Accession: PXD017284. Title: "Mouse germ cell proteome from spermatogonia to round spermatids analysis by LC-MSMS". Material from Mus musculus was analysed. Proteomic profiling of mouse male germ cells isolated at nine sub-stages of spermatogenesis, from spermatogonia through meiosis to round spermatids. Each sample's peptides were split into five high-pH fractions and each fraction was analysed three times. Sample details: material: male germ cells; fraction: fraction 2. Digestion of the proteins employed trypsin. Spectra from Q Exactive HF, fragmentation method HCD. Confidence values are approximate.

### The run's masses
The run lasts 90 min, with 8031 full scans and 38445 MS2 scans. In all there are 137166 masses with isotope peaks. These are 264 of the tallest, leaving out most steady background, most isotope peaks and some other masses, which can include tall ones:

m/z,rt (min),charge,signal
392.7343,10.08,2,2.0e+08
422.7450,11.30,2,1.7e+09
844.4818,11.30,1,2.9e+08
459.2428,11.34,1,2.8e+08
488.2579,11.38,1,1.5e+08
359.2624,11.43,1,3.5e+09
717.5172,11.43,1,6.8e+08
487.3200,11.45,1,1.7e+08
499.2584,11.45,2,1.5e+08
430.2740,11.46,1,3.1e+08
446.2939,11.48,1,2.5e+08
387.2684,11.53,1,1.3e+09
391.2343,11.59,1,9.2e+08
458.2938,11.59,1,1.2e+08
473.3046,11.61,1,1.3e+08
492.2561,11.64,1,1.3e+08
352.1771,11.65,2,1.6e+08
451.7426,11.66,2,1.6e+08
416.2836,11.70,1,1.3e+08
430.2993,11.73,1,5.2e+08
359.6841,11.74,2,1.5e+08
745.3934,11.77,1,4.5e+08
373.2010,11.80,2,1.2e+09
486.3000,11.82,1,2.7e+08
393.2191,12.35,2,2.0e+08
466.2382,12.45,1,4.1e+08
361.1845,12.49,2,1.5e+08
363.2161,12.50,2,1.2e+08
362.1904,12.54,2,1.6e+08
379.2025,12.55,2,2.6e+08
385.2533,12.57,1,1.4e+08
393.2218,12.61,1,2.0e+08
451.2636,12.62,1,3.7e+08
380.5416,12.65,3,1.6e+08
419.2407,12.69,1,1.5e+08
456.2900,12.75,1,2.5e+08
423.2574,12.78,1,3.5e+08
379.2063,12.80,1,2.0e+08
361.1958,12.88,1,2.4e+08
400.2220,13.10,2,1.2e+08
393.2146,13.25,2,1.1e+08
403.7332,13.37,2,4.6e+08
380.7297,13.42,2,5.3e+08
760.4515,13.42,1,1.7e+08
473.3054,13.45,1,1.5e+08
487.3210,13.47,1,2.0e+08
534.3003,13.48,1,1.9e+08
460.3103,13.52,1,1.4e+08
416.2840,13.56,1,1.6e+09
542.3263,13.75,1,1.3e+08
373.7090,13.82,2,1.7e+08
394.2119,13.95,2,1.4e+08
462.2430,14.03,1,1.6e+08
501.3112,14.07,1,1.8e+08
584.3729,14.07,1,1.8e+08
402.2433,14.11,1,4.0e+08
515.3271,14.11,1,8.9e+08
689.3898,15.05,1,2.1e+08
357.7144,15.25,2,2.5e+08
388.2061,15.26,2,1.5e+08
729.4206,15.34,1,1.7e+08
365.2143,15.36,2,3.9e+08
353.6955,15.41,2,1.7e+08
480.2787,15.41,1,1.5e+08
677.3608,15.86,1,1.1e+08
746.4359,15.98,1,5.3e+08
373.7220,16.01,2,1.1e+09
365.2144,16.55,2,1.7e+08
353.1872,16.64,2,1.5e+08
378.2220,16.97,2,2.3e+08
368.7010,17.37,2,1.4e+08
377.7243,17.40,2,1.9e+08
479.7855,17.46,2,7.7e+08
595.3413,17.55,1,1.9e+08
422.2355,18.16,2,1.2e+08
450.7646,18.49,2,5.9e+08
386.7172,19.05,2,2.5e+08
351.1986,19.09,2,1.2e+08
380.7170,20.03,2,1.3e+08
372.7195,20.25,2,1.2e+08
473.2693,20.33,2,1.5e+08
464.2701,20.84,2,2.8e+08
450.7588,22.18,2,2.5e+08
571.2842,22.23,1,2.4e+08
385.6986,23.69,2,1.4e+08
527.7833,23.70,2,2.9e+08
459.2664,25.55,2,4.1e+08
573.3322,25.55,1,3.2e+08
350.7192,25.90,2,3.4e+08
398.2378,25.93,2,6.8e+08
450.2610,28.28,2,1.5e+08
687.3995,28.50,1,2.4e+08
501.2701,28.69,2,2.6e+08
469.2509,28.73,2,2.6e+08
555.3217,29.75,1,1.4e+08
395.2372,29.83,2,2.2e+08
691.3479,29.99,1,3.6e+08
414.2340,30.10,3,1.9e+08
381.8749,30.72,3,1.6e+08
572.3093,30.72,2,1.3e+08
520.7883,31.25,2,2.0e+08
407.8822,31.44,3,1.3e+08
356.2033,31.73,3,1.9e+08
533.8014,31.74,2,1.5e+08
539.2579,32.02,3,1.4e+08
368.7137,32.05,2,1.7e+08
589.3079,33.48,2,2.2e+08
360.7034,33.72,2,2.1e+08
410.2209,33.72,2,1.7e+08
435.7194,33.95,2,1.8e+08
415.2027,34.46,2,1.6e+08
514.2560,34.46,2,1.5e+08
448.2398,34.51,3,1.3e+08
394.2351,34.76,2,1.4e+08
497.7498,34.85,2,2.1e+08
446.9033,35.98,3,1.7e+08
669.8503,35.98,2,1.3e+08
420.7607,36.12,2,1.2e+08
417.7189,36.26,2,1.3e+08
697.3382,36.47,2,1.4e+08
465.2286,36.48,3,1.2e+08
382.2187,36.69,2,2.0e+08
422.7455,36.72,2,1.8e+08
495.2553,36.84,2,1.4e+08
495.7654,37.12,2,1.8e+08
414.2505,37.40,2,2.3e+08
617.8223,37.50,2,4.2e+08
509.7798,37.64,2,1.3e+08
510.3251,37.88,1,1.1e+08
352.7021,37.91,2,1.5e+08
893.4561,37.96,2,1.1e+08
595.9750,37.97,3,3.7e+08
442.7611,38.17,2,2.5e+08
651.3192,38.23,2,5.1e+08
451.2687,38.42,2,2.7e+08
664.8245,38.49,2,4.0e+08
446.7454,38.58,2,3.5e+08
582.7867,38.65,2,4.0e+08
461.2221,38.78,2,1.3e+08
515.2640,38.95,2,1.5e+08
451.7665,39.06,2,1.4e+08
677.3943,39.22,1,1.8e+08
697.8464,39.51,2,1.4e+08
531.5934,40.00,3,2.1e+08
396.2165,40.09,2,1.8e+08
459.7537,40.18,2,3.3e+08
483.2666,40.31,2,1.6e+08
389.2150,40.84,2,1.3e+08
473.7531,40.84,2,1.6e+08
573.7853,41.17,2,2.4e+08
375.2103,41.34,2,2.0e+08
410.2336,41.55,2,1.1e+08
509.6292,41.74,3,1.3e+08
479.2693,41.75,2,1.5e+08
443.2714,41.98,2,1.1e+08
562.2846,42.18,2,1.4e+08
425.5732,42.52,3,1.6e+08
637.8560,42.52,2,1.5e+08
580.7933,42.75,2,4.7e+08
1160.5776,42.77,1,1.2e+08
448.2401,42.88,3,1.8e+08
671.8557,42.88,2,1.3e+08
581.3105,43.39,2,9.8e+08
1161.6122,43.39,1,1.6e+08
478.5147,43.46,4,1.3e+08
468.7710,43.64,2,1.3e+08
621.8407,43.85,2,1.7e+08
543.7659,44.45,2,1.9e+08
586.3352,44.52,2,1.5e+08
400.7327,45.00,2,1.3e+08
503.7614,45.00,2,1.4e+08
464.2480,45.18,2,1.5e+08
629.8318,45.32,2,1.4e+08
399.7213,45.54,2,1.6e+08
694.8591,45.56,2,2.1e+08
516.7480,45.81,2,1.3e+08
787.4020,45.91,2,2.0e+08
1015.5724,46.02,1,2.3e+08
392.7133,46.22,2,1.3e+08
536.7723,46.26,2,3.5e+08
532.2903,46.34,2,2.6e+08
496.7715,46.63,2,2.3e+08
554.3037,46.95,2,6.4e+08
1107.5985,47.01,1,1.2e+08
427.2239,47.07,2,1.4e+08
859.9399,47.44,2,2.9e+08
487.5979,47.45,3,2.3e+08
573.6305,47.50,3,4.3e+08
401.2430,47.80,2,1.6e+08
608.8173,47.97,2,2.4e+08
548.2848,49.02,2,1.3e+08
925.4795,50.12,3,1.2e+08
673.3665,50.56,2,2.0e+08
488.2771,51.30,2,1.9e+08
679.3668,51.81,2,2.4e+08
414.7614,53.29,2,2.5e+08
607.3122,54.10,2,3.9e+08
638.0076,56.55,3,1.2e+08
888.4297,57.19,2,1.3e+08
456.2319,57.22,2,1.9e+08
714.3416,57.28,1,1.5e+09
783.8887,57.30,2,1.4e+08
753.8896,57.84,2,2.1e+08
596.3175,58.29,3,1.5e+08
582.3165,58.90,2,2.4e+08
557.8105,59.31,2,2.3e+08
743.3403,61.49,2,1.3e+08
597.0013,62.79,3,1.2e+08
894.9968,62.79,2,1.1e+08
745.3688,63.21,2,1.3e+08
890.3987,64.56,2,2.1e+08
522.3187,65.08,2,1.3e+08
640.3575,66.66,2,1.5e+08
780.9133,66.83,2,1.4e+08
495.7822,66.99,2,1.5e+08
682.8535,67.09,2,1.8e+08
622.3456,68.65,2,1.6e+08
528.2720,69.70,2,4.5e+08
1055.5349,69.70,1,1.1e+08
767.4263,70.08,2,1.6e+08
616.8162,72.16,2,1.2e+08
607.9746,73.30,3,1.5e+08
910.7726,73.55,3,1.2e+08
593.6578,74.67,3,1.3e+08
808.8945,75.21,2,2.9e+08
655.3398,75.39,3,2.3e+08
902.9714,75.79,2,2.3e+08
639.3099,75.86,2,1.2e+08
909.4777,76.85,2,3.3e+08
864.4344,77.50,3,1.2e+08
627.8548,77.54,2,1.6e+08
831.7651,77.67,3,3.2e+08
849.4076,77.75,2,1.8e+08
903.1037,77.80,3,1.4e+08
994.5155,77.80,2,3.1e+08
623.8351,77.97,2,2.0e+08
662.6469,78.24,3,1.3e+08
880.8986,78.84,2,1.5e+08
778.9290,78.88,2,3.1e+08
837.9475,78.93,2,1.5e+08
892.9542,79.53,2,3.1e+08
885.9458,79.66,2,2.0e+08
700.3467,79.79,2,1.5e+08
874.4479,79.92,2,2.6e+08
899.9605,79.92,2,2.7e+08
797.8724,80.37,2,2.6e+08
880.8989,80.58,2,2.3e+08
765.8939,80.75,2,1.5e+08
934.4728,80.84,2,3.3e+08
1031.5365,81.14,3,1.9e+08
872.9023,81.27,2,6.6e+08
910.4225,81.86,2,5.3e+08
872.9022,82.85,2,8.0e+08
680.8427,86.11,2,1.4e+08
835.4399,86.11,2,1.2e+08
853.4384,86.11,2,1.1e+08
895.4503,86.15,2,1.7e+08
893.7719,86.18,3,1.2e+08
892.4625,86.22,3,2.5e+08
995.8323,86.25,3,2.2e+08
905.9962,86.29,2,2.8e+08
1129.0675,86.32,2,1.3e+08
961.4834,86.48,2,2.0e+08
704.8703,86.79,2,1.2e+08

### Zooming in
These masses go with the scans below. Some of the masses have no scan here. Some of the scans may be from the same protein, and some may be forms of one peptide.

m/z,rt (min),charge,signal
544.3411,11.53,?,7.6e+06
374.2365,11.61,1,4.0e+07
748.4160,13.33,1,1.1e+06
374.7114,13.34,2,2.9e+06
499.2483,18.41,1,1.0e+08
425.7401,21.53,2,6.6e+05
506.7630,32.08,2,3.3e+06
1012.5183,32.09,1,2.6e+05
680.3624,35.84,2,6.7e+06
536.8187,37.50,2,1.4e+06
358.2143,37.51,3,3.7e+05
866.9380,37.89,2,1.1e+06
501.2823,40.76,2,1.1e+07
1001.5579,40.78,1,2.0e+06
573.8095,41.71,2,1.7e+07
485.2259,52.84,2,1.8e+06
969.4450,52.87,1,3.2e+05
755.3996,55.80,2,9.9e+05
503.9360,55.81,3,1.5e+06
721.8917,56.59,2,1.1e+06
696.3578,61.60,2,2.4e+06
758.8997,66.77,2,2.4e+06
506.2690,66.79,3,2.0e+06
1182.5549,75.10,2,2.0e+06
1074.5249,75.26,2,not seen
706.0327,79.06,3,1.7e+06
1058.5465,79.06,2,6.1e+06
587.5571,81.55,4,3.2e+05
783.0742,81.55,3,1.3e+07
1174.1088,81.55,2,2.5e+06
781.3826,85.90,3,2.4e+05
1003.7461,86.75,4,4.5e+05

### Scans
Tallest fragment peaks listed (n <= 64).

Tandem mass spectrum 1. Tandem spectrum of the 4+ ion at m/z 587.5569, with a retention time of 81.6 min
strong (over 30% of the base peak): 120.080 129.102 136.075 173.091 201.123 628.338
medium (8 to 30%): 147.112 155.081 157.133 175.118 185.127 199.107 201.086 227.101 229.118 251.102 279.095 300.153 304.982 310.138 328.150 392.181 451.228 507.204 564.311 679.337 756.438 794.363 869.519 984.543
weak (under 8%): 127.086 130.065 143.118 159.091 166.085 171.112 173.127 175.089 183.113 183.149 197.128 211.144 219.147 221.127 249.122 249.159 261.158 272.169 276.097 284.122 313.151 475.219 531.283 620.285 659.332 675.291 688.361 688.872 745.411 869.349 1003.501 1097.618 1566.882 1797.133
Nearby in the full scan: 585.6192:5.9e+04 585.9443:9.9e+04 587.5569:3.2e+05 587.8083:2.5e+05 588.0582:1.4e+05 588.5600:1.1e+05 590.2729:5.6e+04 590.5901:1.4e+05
First choice: AEPETFLALDYLDIKPINER [confident]
Source protein: Structural maintenance of chromosomes protein 1B (Smc1b, Q920F6)
Peak labels: 120.08 = immonium F; 136.08 = immonium Y; 157.13 = internal-LA-28; 173.09 = a2; 175.12 = y1; 183.15 = internal-PI-28; 185.13 = internal-LA; 199.11 = internal-EP-28; 201.09 = b2; 201.12 = internal-LD-28; 211.14 = internal-PI; 221.13 = internal-TF-28; 227.10 = internal-EP; 229.12 = internal-LD; 249.12 = internal-TF; 251.10 = internal-DY-28; 261.16 = internal-FL; 279.10 = internal-DY; 300.15 = internal-ALD; 310.14 = internal-PET-18; 328.15 = internal-PET; 392.18 = internal-LDY; 475.22 = internal-PETF; 507.20 = internal-DYLD; 531.28 = y4; 628.34 = y5; 659.33 = internal-PETFLA; 675.29 = b6; 688.36 = y11^2; 756.44 = y6; 869.52 = y7; 984.54 = y8; 1097.62 = y9

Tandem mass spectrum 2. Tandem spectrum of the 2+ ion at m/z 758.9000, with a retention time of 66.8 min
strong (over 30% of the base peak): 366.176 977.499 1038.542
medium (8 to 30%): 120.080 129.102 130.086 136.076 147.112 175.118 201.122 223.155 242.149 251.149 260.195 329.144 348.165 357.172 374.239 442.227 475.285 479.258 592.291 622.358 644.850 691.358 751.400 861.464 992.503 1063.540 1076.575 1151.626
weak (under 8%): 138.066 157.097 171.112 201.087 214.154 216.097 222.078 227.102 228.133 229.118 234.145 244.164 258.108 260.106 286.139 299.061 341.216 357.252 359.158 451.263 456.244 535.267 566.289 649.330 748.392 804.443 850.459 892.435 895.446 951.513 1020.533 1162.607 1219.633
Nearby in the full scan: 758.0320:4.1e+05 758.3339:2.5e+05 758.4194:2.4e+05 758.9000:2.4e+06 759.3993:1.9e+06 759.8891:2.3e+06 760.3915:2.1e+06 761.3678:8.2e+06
First choice: DLHISTVEFTNLK [confident]
Source protein: Centromere/kinetochore protein zw10 homolog (Zw10, O54692)
Peak labels: 120.08 = immonium F; 129.10 = y1-18; 130.09 = y1-17; 147.11 = y1; 201.12 = a2; 216.10 = internal-TN; 223.16 = internal-LH-28; 228.13 = internal-NL; 229.12 = b2; 251.15 = internal-LH; 260.20 = y2; 348.17 = b3-18; 366.18 = b3; 374.24 = y3; 451.26 = a4; 475.29 = y4; 479.26 = b4; 566.29 = b5; 622.36 = y5; 644.85 = y11^2; 649.33 = b6-18; 748.39 = b7-18; 751.40 = y6; 850.46 = y7; 895.45 = b8; 951.51 = y8; 1020.53 = y9-18; 1038.54 = y9; 1151.63 = y10

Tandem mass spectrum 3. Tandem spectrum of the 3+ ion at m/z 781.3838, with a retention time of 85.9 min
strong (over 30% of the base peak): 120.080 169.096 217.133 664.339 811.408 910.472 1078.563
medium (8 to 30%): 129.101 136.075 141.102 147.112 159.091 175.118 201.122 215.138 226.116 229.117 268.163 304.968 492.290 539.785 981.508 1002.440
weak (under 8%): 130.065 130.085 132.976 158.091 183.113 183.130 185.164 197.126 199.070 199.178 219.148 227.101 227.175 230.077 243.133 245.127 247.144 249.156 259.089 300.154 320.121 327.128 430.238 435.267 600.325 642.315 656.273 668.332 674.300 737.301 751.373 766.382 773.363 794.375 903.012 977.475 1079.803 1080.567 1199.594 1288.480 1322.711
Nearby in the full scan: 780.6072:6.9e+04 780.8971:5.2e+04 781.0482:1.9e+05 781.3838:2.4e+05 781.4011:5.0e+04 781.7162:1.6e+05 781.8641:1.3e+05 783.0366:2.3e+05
First choice: no confident match

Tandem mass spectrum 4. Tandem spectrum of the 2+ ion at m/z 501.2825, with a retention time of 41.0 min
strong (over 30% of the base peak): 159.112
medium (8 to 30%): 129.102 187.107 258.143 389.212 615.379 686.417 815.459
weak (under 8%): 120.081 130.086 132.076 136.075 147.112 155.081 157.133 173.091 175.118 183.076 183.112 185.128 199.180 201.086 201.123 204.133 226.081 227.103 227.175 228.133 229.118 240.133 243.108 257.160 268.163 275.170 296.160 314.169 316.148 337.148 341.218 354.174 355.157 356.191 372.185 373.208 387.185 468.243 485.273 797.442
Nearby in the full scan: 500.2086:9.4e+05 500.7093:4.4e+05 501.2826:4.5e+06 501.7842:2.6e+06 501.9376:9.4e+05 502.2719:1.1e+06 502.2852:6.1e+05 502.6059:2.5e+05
First choice: SVEAILNQK [confident]
Source protein: Structural maintenance of chromosomes protein 1B (Smc1b, Q920F6)
Peak labels: 129.10 = y1-18; 130.09 = y1-17; 147.11 = y1; 157.13 = internal-AI-28; 159.11 = a2; 173.09 = internal-EA-28; 183.08 = internal-EA-18; 185.13 = internal-AI; 187.11 = b2; 199.18 = internal-IL-28; 201.09 = internal-EA; 201.12 = internal-VE-28; 227.18 = internal-IL; 228.13 = internal-LN; 229.12 = internal-VE; 243.11 = internal-NQ; 257.16 = y2-18; 258.14 = y2-17; 275.17 = y2; 296.16 = internal-EAI-18; 314.17 = internal-EAI; 316.15 = b3; 341.22 = internal-ILN; 356.19 = internal-LNQ; 372.19 = y3-17; 387.19 = b4; 389.21 = y3; 485.27 = y4-17; 615.38 = y5; 686.42 = y6; 797.44 = y7-18; 815.46 = y7

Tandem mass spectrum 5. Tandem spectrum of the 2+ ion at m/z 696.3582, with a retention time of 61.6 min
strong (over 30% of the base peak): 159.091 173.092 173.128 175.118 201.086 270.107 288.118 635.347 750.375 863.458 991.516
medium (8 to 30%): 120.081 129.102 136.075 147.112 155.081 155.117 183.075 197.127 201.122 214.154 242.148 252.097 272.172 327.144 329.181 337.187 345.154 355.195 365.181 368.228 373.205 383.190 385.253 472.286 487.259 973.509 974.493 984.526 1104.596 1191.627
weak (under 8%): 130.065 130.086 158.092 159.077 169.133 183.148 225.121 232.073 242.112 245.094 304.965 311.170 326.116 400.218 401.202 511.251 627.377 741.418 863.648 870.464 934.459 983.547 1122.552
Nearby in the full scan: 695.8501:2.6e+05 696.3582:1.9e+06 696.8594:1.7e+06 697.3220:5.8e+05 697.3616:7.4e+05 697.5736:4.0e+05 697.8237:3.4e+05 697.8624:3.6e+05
First choice: EASIQIDYSPLR [confident]
Source protein: Structural maintenance of chromosomes protein 1B (Smc1b, Q920F6)
Peak labels: 136.08 = immonium Y; 158.09 = y1-17; 159.08 = internal-AS; 173.09 = a2; 173.13 = internal-SI-28; 175.12 = y1; 183.08 = b2-18; 201.09 = b2; 201.12 = internal-SI; 214.15 = internal-IQ-28; 242.15 = internal-IQ; 270.11 = b3-18; 288.12 = b3; 311.17 = internal-SIQ-18; 329.18 = internal-SIQ; 368.23 = y3-17; 373.21 = a4; 383.19 = b4-18; 385.25 = y3; 400.22 = internal-ASIQ; 401.20 = b4; 472.29 = y4; 487.26 = y8-18^2; 511.25 = b5-18; 635.35 = y5; 750.38 = y6; 863.46 = y7; 973.51 = y8-18; 974.49 = y8-17; 991.52 = y8; 1104.60 = y9; 1191.63 = y10

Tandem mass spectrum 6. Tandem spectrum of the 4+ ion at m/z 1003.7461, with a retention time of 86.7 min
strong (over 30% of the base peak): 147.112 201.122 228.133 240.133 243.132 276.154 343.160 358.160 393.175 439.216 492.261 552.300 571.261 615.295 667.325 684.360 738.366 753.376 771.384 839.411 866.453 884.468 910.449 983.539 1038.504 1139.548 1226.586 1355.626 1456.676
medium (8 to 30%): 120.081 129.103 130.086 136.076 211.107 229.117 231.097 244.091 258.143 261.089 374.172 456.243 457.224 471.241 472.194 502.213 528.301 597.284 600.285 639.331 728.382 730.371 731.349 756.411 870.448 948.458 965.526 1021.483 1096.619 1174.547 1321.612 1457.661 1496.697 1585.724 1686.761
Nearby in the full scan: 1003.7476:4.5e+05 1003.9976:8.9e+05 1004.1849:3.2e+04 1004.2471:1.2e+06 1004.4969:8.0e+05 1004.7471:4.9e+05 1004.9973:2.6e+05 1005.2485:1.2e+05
First choice: VQDIDISLVLGSLEDIIEMELTETESTQATADIYEK [confident]
Source protein: Structural maintenance of chromosomes protein 1B (Smc1b, Q920F6)
Peak labels: 129.10 = y1-18; 130.09 = y1-17; 136.08 = immonium Y; 147.11 = y1; 201.12 = internal-IS; 211.11 = b2-17; 228.13 = b2; 229.12 = internal-DI; 231.10 = internal-TE; 243.13 = internal-LE; 244.09 = internal-QD; 258.14 = y2-18; 261.09 = internal-EM; 276.15 = y2; 343.16 = b3; 358.16 = internal-LED; 374.17 = internal-IEM; 439.22 = y3; 456.24 = b4; 457.22 = internal-DIDI; 471.24 = internal-LEDI; 552.30 = y4; 667.33 = y5; 738.37 = y6; 753.38 = b7-18; 771.38 = b7; 839.41 = y7; 866.45 = b8-18; 884.47 = b8; 910.45 = y8; 965.53 = b9-18; 983.54 = b9; 1021.48 = y9-17; 1038.50 = y9; 1096.62 = b10; 1139.55 = y10; 1226.59 = y11; 1355.63 = y12; 1456.68 = y13; 1585.72 = y14; 1686.76 = y15

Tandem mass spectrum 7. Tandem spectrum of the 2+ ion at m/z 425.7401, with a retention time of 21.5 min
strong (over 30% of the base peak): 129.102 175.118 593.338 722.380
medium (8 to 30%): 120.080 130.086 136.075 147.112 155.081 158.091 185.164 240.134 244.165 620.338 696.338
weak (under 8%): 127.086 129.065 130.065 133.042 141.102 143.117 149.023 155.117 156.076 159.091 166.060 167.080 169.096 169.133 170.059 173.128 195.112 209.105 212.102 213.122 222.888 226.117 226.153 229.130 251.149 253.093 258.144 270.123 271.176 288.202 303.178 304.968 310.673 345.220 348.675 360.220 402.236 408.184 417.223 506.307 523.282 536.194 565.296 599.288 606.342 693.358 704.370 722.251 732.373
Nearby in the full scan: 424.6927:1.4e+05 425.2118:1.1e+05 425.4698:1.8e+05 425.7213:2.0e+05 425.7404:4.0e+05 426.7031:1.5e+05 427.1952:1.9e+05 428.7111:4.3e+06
First choice: KESAFLR [confident]
Source protein: Centromere-associated protein E (Cenpe, Q6RT24)
Peak labels: 120.08 = immonium F; 158.09 = y1-17; 175.12 = y1; 240.13 = b2-18; 258.14 = b2; 271.18 = y2-17; 288.20 = y2; 417.22 = p-17^2; 506.31 = y4; 593.34 = y5; 704.37 = y6-18; 722.38 = y6

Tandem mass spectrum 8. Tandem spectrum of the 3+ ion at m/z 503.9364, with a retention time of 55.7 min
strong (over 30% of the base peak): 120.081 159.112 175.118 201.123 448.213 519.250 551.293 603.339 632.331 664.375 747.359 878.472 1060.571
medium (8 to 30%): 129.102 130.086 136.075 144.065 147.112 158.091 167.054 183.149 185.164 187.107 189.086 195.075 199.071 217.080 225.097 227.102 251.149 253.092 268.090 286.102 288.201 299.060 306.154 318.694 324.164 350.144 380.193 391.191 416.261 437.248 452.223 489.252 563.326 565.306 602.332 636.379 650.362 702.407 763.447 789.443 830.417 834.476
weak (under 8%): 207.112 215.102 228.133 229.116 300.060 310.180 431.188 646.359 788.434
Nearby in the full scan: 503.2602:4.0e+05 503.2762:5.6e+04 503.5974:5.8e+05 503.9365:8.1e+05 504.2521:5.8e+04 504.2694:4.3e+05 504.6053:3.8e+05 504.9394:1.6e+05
First choice: VSHLNLVDLAGSER [confident]
Source protein: Centromere-associated protein E (Cenpe, Q6RT24)
Peak labels: 158.09 = y1-17; 159.11 = a2; 175.12 = y1; 187.11 = b2; 189.09 = internal-SE-28; 199.07 = internal-SE-18; 201.12 = internal-DL-28; 215.10 = internal-VD; 217.08 = internal-SE; 225.10 = internal-SH; 228.13 = internal-LN; 229.12 = internal-DL; 251.15 = internal-HL; 306.15 = b3-18; 324.16 = b3; 391.19 = y3; 431.19 = y4-17; 437.25 = b4; 448.21 = y4; 452.22 = internal-SHLN; 519.25 = y5; 551.29 = b5; 632.33 = y6; 636.38 = a6; 646.36 = b6-18; 664.38 = b6; 747.36 = y7; 763.45 = b7; 878.47 = b8

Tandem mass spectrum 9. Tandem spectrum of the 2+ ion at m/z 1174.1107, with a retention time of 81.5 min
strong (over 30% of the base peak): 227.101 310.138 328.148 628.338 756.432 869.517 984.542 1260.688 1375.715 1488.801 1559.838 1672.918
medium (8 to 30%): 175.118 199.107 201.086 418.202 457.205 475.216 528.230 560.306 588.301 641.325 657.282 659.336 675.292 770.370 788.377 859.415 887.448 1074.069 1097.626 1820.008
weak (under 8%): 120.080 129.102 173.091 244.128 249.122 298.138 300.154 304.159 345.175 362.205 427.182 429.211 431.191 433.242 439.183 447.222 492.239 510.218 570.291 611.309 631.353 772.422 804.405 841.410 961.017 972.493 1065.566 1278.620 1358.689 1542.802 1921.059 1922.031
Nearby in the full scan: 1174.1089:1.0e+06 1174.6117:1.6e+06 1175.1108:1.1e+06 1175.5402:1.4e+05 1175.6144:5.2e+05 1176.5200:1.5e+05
Same neutral mass as scan 1, in a different charge state and at about the same time. The peaks in common include scan 1's b2, b6, y1, y5, y6, y7, y8 and y9.
First choice: AEPETFLALDYLDIKPINER [confident]
Source protein: Structural maintenance of chromosomes protein 1B (Smc1b, Q920F6)
Peak labels: 120.08 = immonium F; 173.09 = a2; 175.12 = y1; 199.11 = internal-EP-28; 201.09 = b2; 227.10 = internal-EP; 249.12 = internal-TF; 298.14 = b3; 300.15 = internal-ALD; 304.16 = y2; 310.14 = internal-PET-18; 328.15 = internal-PET; 362.21 = internal-TFL; 418.20 = y3; 427.18 = b4; 433.24 = internal-TFLA; 475.22 = internal-PETF; 510.22 = b5-18; 528.23 = b5; 588.30 = internal-PETFL; 611.31 = y5-17; 628.34 = y5; 657.28 = b6-18; 659.34 = internal-PETFLA; 675.29 = b6; 756.43 = y6; 770.37 = b7-18; 788.38 = b7; 841.41 = b8-18; 859.42 = b8; 869.52 = y7; 961.02 = y16^2; 972.49 = b9; 984.54 = y8; 1074.07 = y18^2; 1097.63 = y9; 1260.69 = y10; 1358.69 = y11-17; 1375.72 = y11; 1488.80 = y12; 1542.80 = y13-17; 1559.84 = y13; 1672.92 = y14

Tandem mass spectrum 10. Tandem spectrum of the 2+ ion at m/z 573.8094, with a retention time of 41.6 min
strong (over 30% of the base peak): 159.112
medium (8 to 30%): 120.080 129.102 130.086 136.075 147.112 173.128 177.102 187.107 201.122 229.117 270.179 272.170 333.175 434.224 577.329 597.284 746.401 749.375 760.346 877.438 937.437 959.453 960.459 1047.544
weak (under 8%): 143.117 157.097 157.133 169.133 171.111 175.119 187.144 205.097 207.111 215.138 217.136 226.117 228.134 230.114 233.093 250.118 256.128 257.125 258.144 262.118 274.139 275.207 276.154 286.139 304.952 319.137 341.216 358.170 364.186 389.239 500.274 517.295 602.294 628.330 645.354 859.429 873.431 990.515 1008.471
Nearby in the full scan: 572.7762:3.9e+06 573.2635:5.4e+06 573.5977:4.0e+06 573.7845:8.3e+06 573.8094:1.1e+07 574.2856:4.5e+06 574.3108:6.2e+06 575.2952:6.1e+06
First choice: VGIMTQQLEK [confident]
Source protein: Structural maintenance of chromosomes protein 1B (Smc1b, Q920F6)
Peak labels: 129.10 = a2; 130.09 = y1-17; 147.11 = y1; 157.10 = b2; 258.14 = y2-18; 270.18 = b3; 276.15 = y2; 358.17 = internal-TQQ; 389.24 = y3; 500.27 = y4-17; 517.30 = y4; 628.33 = y5-17; 645.35 = y5; 746.40 = y6; 859.43 = y7-18; 877.44 = y7; 990.52 = y8; 1047.54 = y9
Probable co-eluting peptide: SVSLYYTGEK, charge 2, m/z 573.78; its peaks: 187.11 = b2; 274.14 = b3; 333.18 = y3; 434.22 = y4; 597.28 = y5; 760.35 = y6; 873.43 = y7; 960.46 = y8

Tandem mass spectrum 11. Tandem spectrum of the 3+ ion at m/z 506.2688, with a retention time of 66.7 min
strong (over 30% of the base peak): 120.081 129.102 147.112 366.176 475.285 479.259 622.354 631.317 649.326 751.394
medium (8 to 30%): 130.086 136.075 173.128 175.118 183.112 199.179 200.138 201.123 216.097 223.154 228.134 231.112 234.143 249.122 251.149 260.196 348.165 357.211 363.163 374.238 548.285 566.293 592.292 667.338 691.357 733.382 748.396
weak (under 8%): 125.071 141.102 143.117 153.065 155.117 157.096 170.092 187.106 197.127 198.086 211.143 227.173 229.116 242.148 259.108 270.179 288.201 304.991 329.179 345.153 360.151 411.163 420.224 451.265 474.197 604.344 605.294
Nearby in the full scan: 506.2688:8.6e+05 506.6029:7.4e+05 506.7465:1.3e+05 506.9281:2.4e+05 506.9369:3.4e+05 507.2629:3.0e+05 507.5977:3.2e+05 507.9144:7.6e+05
Same neutral mass as scan 2, in a different charge state and at about the same time. Recurring here: that scan's b4, b5, y1, y2, y3, y4, y5 and y6.
First choice: DLHISTVEFTNLK [confident]
Source protein: Centromere/kinetochore protein zw10 homolog (Zw10, O54692)
Peak labels: 120.08 = immonium F; 129.10 = y1-18; 130.09 = y1-17; 147.11 = y1; 198.09 = internal-TN-18; 200.14 = internal-NL-28; 201.12 = a2; 216.10 = internal-TN; 223.15 = internal-LH-28; 228.13 = internal-NL; 229.12 = b2; 231.11 = internal-FT-18; 249.12 = internal-FT; 251.15 = internal-LH; 260.20 = y2; 329.18 = internal-TNL; 345.15 = internal-FTN-18; 348.17 = b3-18; 357.21 = y3-17; 363.16 = internal-FTN; 366.18 = b3; 374.24 = y3; 451.27 = a4; 475.29 = y4; 479.26 = b4; 548.29 = b5-18; 566.29 = b5; 604.34 = y5-18; 622.35 = y5; 649.33 = b6-18; 667.34 = b6; 733.38 = y6-18; 748.40 = b7-18; 751.39 = y6

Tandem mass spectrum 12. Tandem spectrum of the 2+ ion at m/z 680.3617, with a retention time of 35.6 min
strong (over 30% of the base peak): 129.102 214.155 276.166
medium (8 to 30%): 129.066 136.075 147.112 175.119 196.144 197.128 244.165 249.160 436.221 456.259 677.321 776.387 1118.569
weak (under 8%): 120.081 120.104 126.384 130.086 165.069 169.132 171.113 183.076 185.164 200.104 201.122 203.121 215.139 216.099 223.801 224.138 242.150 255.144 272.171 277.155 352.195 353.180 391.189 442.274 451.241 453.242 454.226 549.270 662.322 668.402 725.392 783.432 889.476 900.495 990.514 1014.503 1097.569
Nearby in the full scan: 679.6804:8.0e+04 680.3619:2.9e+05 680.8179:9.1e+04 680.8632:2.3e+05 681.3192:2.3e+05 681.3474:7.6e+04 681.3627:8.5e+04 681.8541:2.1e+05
First choice: QIQTLVQGTN[Deamidated]TR [confident]
Source protein: Structural maintenance of chromosomes protein 1B (Smc1b, Q920F6)
Peak labels: 175.12 = y1; 197.13 = internal-TL-18; 214.16 = a2; 215.14 = internal-TL; 224.14 = b2-18; 242.15 = b2; 276.17 = y2; 352.20 = b3-18; 353.18 = b3-17; 391.19 = y3; 453.24 = b4-18; 454.23 = b4-17; 549.27 = y5; 677.32 = y6; 776.39 = y7; 889.48 = y8; 990.51 = y9; 1118.57 = y10

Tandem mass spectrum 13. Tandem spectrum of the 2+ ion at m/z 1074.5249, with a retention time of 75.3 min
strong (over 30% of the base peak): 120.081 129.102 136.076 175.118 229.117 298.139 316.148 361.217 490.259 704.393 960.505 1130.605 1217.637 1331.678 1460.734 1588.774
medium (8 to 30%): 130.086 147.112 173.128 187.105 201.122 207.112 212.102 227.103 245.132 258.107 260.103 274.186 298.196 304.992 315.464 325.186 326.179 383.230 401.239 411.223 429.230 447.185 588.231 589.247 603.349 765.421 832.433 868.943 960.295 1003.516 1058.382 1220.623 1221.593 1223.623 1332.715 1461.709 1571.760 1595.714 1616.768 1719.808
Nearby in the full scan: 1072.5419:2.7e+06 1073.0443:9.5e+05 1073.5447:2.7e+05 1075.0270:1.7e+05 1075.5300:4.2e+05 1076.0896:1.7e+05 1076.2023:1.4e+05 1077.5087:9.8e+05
First choice: IDSLMQENSGLQQTLESVR [confident]
Source protein: Centromere-associated protein E (Cenpe, Q6RT24)
Peak labels: 175.12 = y1; 187.11 = internal-SV; 201.12 = a2; 229.12 = b2; 245.13 = internal-LM; 258.11 = internal-QE; 260.10 = internal-MQ; 274.19 = y2; 298.14 = b3-18; 316.15 = b3; 361.22 = y3; 401.24 = a4; 411.22 = b4-18; 429.23 = b4; 447.19 = internal-DSLM; 490.26 = y4; 603.35 = y5; 704.39 = y6; 832.43 = y7; 960.51 = y8; 1130.61 = y10; 1217.64 = y11; 1331.68 = y12; 1460.73 = y13; 1571.76 = y14-17; 1588.77 = y14; 1719.81 = y15

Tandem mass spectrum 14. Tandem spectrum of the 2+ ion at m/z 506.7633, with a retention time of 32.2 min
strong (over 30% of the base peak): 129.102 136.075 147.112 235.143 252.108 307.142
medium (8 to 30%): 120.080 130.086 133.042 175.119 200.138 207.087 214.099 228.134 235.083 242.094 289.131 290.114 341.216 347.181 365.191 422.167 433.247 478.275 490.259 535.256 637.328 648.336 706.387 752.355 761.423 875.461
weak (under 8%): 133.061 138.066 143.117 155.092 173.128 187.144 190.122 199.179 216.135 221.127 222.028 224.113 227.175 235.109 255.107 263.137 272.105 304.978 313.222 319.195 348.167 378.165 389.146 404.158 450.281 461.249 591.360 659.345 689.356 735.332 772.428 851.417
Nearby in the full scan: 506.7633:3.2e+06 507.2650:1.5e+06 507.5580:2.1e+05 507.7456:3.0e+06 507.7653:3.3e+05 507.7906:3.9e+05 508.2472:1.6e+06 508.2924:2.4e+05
First choice: HNLLLDC[Carbamidomethyl]K [confident]
Source protein: Structural maintenance of chromosomes protein 1B (Smc1b, Q920F6)
Peak labels: 129.10 = y1-18; 130.09 = y1-17; 133.04 = immonium C(cam); 147.11 = y1; 199.18 = internal-LL-28; 200.14 = internal-NL-28; 224.11 = a2; 227.18 = internal-LL; 228.13 = internal-NL; 235.08 = b2-17; 252.11 = b2; 289.13 = y2-18; 290.11 = y2-17; 307.14 = y2; 341.22 = internal-NLL; 347.18 = b3-18; 348.17 = b3-17; 365.19 = b3; 389.15 = internal-LDC[Carbamidomethyl]; 404.16 = y3-18; 422.17 = y3; 450.28 = a4; 461.25 = b4-17; 478.28 = b4; 535.26 = y4; 591.36 = b5; 648.34 = y5; 689.36 = b6-17; 706.39 = b6; 761.42 = y6; 875.46 = y7
Probable co-eluting peptide: YVDFGNTAK, charge 2, m/z 507.75; its peaks: 263.14 = b2; 319.20 = y3; 378.17 = b3; 490.26 = y5; 637.33 = y6; 752.36 = y7; 851.42 = y8

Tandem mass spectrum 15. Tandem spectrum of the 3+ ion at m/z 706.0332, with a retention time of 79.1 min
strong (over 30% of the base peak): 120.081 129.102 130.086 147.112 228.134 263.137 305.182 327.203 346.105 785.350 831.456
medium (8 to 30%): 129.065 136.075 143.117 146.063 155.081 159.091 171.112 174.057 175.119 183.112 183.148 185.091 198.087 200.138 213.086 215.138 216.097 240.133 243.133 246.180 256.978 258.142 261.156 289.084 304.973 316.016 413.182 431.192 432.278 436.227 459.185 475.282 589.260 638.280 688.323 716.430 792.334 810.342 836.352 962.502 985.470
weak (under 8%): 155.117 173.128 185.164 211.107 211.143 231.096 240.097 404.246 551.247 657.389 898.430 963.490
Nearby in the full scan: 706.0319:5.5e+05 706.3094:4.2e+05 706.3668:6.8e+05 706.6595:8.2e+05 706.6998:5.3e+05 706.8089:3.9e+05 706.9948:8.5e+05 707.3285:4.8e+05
First choice: INVLNTELEQMDGNLSVVK [confident]
Source protein: Structural maintenance of chromosomes protein 1B (Smc1b, Q920F6)
Peak labels: 129.10 = y1-18; 130.09 = y1-17; 147.11 = y1; 173.13 = y3^2; 200.14 = a2; 211.11 = b2-17; 228.13 = b2; 246.18 = y2; 327.20 = b3; 432.28 = y4; 716.43 = y7; 831.46 = y8; 962.50 = y9

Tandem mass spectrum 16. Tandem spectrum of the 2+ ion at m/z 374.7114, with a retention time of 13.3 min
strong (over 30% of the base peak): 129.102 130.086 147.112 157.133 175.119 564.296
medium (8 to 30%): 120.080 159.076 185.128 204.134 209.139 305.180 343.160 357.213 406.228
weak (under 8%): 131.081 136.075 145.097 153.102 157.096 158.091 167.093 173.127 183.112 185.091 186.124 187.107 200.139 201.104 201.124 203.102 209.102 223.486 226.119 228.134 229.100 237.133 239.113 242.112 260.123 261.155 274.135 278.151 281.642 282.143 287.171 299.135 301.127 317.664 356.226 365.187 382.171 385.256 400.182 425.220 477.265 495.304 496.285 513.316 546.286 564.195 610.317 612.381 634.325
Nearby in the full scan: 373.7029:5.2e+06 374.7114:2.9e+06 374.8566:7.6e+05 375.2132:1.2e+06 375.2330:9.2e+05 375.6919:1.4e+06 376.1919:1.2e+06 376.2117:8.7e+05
First choice: AISATTGK [confident]
Source protein: Transforming growth factor beta regulator 1 (Tbrg1, Q3UB74)
Peak labels: 129.10 = y1-18; 130.09 = y1-17; 131.08 = internal-SA-28; 147.11 = y1; 157.13 = a2; 159.08 = internal-SA; 173.13 = internal-IS-28; 183.11 = internal-IS-18; 185.09 = internal-TT-18; 185.13 = b2; 186.12 = y2-18; 187.11 = y2-17; 201.12 = internal-IS; 203.10 = internal-TT; 204.13 = y2; 242.11 = internal-SAT-18; 260.12 = internal-SAT; 274.14 = y6-17^2; 287.17 = y3-18; 305.18 = y3; 406.23 = y4; 477.27 = y5; 546.29 = y6-18; 564.30 = y6

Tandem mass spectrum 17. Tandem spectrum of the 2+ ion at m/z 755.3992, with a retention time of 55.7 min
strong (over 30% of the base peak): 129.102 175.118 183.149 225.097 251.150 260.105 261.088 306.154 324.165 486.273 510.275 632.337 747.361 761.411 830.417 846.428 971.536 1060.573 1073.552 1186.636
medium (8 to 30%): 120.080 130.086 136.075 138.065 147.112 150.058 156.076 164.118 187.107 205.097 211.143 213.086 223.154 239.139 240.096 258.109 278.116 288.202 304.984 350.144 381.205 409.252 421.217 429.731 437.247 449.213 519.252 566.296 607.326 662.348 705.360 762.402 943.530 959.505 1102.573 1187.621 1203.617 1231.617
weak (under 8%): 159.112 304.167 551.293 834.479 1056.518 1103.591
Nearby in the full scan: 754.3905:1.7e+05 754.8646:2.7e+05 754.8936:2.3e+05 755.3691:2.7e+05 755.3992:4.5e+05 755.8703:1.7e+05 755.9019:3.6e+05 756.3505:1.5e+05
Same neutral mass as scan 8, in a different charge state and at about the same time. Recurring here: scan 8's b2, b3, b4, b5, y1, y5, y6 and y7.
First choice: VSHLNLVDLAGSER [confident]
Source protein: Centromere-associated protein E (Cenpe, Q6RT24)
Peak labels: 159.11 = a2; 175.12 = y1; 187.11 = b2; 306.15 = b3-18; 324.17 = b3; 409.25 = a4; 437.25 = b4; 519.25 = y5; 551.29 = b5; 632.34 = y6; 662.35 = y12^2; 747.36 = y7; 846.43 = y8; 959.51 = y9; 1056.52 = y10-17; 1073.55 = y10; 1102.57 = b11-17; 1186.64 = y11

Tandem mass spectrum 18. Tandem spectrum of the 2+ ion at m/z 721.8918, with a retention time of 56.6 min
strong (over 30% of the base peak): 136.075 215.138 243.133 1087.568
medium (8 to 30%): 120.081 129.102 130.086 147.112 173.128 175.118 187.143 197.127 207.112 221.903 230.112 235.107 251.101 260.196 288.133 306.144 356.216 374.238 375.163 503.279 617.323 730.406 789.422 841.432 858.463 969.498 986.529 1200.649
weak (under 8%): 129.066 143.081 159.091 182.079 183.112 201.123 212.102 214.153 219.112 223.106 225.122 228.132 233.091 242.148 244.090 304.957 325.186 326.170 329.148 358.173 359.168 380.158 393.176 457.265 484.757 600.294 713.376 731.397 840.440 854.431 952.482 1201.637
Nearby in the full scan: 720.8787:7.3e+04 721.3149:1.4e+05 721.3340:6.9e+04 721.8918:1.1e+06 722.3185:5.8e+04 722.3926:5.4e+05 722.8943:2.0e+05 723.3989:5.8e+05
First choice: LELTQQLNENLK [confident]
Source protein: Centromere-associated protein E (Cenpe, Q6RT24)
Peak labels: 129.10 = y1-18; 130.09 = y1-17; 147.11 = y1; 212.10 = internal-TQ-18; 214.15 = internal-QL-28; 215.14 = a2; 225.12 = b2-18; 228.13 = internal-LN; 230.11 = internal-TQ; 242.15 = internal-QL; 243.13 = b2; 244.09 = internal-NE; 260.20 = y2; 356.22 = b3; 358.17 = internal-TQQ; 374.24 = y3; 457.27 = b4; 484.76 = y8-18^2; 503.28 = y4; 600.29 = y5-17; 617.32 = y5; 713.38 = b6; 730.41 = y6; 841.43 = y7-17; 858.46 = y7; 969.50 = y8-17; 986.53 = y8; 1087.57 = y9; 1200.65 = y10

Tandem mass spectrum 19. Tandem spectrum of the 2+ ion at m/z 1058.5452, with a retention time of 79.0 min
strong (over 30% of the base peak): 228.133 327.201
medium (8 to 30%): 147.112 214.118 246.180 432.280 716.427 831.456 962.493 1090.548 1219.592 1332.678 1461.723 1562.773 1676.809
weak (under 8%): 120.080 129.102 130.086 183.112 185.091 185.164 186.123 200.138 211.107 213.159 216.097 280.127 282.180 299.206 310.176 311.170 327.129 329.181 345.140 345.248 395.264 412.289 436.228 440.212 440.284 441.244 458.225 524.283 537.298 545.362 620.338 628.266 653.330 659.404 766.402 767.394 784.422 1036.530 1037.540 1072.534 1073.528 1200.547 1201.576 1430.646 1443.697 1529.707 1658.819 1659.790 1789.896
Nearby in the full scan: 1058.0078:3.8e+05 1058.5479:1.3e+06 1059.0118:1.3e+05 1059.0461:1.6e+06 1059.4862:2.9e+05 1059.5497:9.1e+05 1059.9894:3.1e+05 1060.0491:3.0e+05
The same neutral mass as scan 15, at another charge and at about the same time. Shared peaks include that scan's b2, b3, y1, y2, y4, y7, y8 and y9.
First choice: INVLNTELEQMDGNLSVVK [confident]
Source protein: Structural maintenance of chromosomes protein 1B (Smc1b, Q920F6)
Peak labels: 129.10 = y1-18; 130.09 = y1-17; 147.11 = y1; 185.16 = internal-VL-28; 186.12 = internal-NV-28; 200.14 = a2; 211.11 = b2-17; 213.16 = internal-VL; 214.12 = internal-NV; 216.10 = internal-NT; 228.13 = b2; 246.18 = y2; 299.21 = a3; 310.18 = b3-17; 311.17 = internal-LNT-18; 327.13 = internal-NTE-18; 327.20 = b3; 329.18 = internal-LNT; 345.14 = internal-NTE; 345.25 = y3; 412.29 = a4; 432.28 = y4; 440.28 = b4; 441.24 = internal-NVLN; 458.23 = internal-LNTE; 537.30 = b5-17; 545.36 = y5; 659.40 = y6; 716.43 = y7; 766.40 = b7-18; 767.39 = b7-17; 784.42 = b7; 831.46 = y8; 962.49 = y9; 1072.53 = y10-18; 1073.53 = y10-17; 1090.55 = y10; 1201.58 = y11-18; 1219.59 = y11; 1332.68 = y12; 1443.70 = y13-18; 1461.72 = y13; 1562.77 = y14; 1659.79 = y15-17; 1676.81 = y15; 1789.90 = y16

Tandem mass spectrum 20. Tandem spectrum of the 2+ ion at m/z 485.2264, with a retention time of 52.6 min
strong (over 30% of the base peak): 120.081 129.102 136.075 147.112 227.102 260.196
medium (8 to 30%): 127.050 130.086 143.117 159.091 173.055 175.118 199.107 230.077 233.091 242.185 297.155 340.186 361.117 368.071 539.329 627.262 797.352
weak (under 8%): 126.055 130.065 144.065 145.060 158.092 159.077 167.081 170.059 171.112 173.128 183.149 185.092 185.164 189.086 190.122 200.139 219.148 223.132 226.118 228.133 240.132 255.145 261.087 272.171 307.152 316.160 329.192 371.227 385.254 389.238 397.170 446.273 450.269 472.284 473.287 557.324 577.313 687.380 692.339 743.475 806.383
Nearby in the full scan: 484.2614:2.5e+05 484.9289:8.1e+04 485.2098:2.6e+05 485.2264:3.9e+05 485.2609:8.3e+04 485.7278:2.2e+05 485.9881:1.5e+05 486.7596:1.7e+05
First choice: YNDMWLK [confident]
Source protein: Protein polybromo-1 (Pbrm1, Q8BSQ9)
Peak labels: 129.10 = y1-18; 130.09 = y1-17; 136.08 = immonium Y; 147.11 = y1; 159.09 = immonium W; 242.19 = y2-18; 260.20 = y2; 261.09 = b2-17; 361.12 = internal-NDM; 446.27 = y3; 577.31 = y4; 692.34 = y5; 806.38 = y6

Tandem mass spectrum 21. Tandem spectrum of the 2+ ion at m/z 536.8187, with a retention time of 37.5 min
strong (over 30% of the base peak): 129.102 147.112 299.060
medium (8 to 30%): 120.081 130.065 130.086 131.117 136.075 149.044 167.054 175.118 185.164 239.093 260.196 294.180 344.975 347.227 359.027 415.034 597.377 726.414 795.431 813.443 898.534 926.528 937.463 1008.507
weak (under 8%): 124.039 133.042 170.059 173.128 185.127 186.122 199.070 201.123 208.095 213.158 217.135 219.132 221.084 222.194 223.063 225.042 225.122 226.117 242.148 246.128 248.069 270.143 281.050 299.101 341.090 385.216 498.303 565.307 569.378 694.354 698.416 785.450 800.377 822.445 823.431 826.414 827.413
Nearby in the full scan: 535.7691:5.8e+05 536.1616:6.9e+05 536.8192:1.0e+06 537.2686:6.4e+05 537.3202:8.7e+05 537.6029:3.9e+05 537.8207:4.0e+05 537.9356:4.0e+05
First choice: RVELVESLK [confident]
Source protein: Lipid droplet-regulating VLDL assembly factor AUP1 (Aup1, P70295)
Peak labels: 129.10 = y1-18; 130.09 = y1-17; 147.11 = y1; 260.20 = y2; 347.23 = y3; 385.22 = b3; 498.30 = b4; 698.42 = a6; 726.41 = b6; 785.45 = a7; 795.43 = b7-18; 813.44 = b7; 898.53 = a8; 926.53 = b8

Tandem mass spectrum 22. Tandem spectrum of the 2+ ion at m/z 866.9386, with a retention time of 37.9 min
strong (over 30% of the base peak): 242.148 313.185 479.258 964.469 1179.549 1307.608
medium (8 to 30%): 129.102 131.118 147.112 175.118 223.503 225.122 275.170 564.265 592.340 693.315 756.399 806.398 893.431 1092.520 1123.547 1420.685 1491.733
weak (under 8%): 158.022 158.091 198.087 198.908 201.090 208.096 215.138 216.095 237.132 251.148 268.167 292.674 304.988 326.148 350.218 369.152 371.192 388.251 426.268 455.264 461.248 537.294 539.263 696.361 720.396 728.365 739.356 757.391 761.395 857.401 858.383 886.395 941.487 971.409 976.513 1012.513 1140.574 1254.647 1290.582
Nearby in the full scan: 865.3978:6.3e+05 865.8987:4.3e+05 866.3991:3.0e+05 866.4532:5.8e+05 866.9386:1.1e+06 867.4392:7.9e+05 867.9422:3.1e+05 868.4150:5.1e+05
First choice: LQALQSQASLESSSQR [confident]
Source protein: Glutamine and serine-rich protein 1 (Qser1, A0A338P6K9)
Peak labels: 158.09 = y1-17; 175.12 = y1; 198.09 = internal-QS-18; 216.10 = internal-QS; 225.12 = b2-17; 242.15 = b2; 313.19 = b3; 426.27 = b4; 537.29 = b5-17; 564.27 = y5; 693.32 = y6; 806.40 = y7; 893.43 = y8; 964.47 = y9; 1092.52 = y10; 1179.55 = y11; 1290.58 = y12-17; 1307.61 = y12; 1420.69 = y13; 1491.73 = y14

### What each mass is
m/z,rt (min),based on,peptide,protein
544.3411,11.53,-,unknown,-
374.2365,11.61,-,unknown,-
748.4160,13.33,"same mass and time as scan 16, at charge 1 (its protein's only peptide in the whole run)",AISATTGK,Tbrg1 (rests on one peptide)
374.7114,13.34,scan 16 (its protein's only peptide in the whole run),AISATTGK,Tbrg1 (rests on one peptide)
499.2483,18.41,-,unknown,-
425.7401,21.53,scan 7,KESAFLR,Cenpe
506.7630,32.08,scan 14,HNLLLDC[Carbamidomethyl]K,Smc1b
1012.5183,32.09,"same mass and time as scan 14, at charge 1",HNLLLDC[Carbamidomethyl]K,Smc1b
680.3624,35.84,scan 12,QIQTLVQGTN[Deamidated]TR,Smc1b
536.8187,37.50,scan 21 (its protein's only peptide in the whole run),RVELVESLK,Aup1 (rests on one peptide)
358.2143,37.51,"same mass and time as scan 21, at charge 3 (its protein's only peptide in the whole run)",RVELVESLK,Aup1 (rests on one peptide)
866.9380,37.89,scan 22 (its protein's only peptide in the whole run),LQALQSQASLESSSQR,Qser1 (rests on one peptide)
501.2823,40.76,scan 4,SVEAILNQK,Smc1b
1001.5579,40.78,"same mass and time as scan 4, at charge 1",SVEAILNQK,Smc1b
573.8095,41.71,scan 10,VGIMTQQLEK,Smc1b
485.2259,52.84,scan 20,YNDMWLK,Pbrm1
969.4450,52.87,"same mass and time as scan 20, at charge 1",YNDMWLK,Pbrm1
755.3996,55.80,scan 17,VSHLNLVDLAGSER,Cenpe
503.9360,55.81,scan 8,VSHLNLVDLAGSER,Cenpe
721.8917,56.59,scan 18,LELTQQLNENLK,Cenpe
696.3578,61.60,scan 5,EASIQIDYSPLR,Smc1b
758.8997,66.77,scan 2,DLHISTVEFTNLK,Zw10
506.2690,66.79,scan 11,DLHISTVEFTNLK,Zw10
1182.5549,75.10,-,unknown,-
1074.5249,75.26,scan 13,IDSLMQENSGLQQTLESVR,Cenpe
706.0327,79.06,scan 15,INVLNTELEQMDGNLSVVK,Smc1b
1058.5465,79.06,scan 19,INVLNTELEQMDGNLSVVK,Smc1b
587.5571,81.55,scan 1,AEPETFLALDYLDIKPINER,Smc1b
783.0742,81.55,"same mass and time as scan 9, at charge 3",AEPETFLALDYLDIKPINER,Smc1b
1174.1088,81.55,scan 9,AEPETFLALDYLDIKPINER,Smc1b
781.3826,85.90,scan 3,unknown,-
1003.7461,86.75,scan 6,VQDIDISLVLGSLEDIIEMELTETESTQATADIYEK,Smc1b

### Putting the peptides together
- Scans 1, 4, 5, 6, 9, 10, 12, 14, 15 and 19: 8 peptides of Structural maintenance of chromosomes protein 1B (Smc1b, Q920F6). These scans cover residues 235-253, 286-294, 386-395, 565-584, 700-711 and 927-982 of its 1248 residues.
- Scans 7, 8, 13, 17 and 18: 4 peptides of Centromere-associated protein E (Cenpe, Q6RT24). These scans cover residues 228-241, 642-648, 1040-1058 and 1716-1727 of its 2474 residues.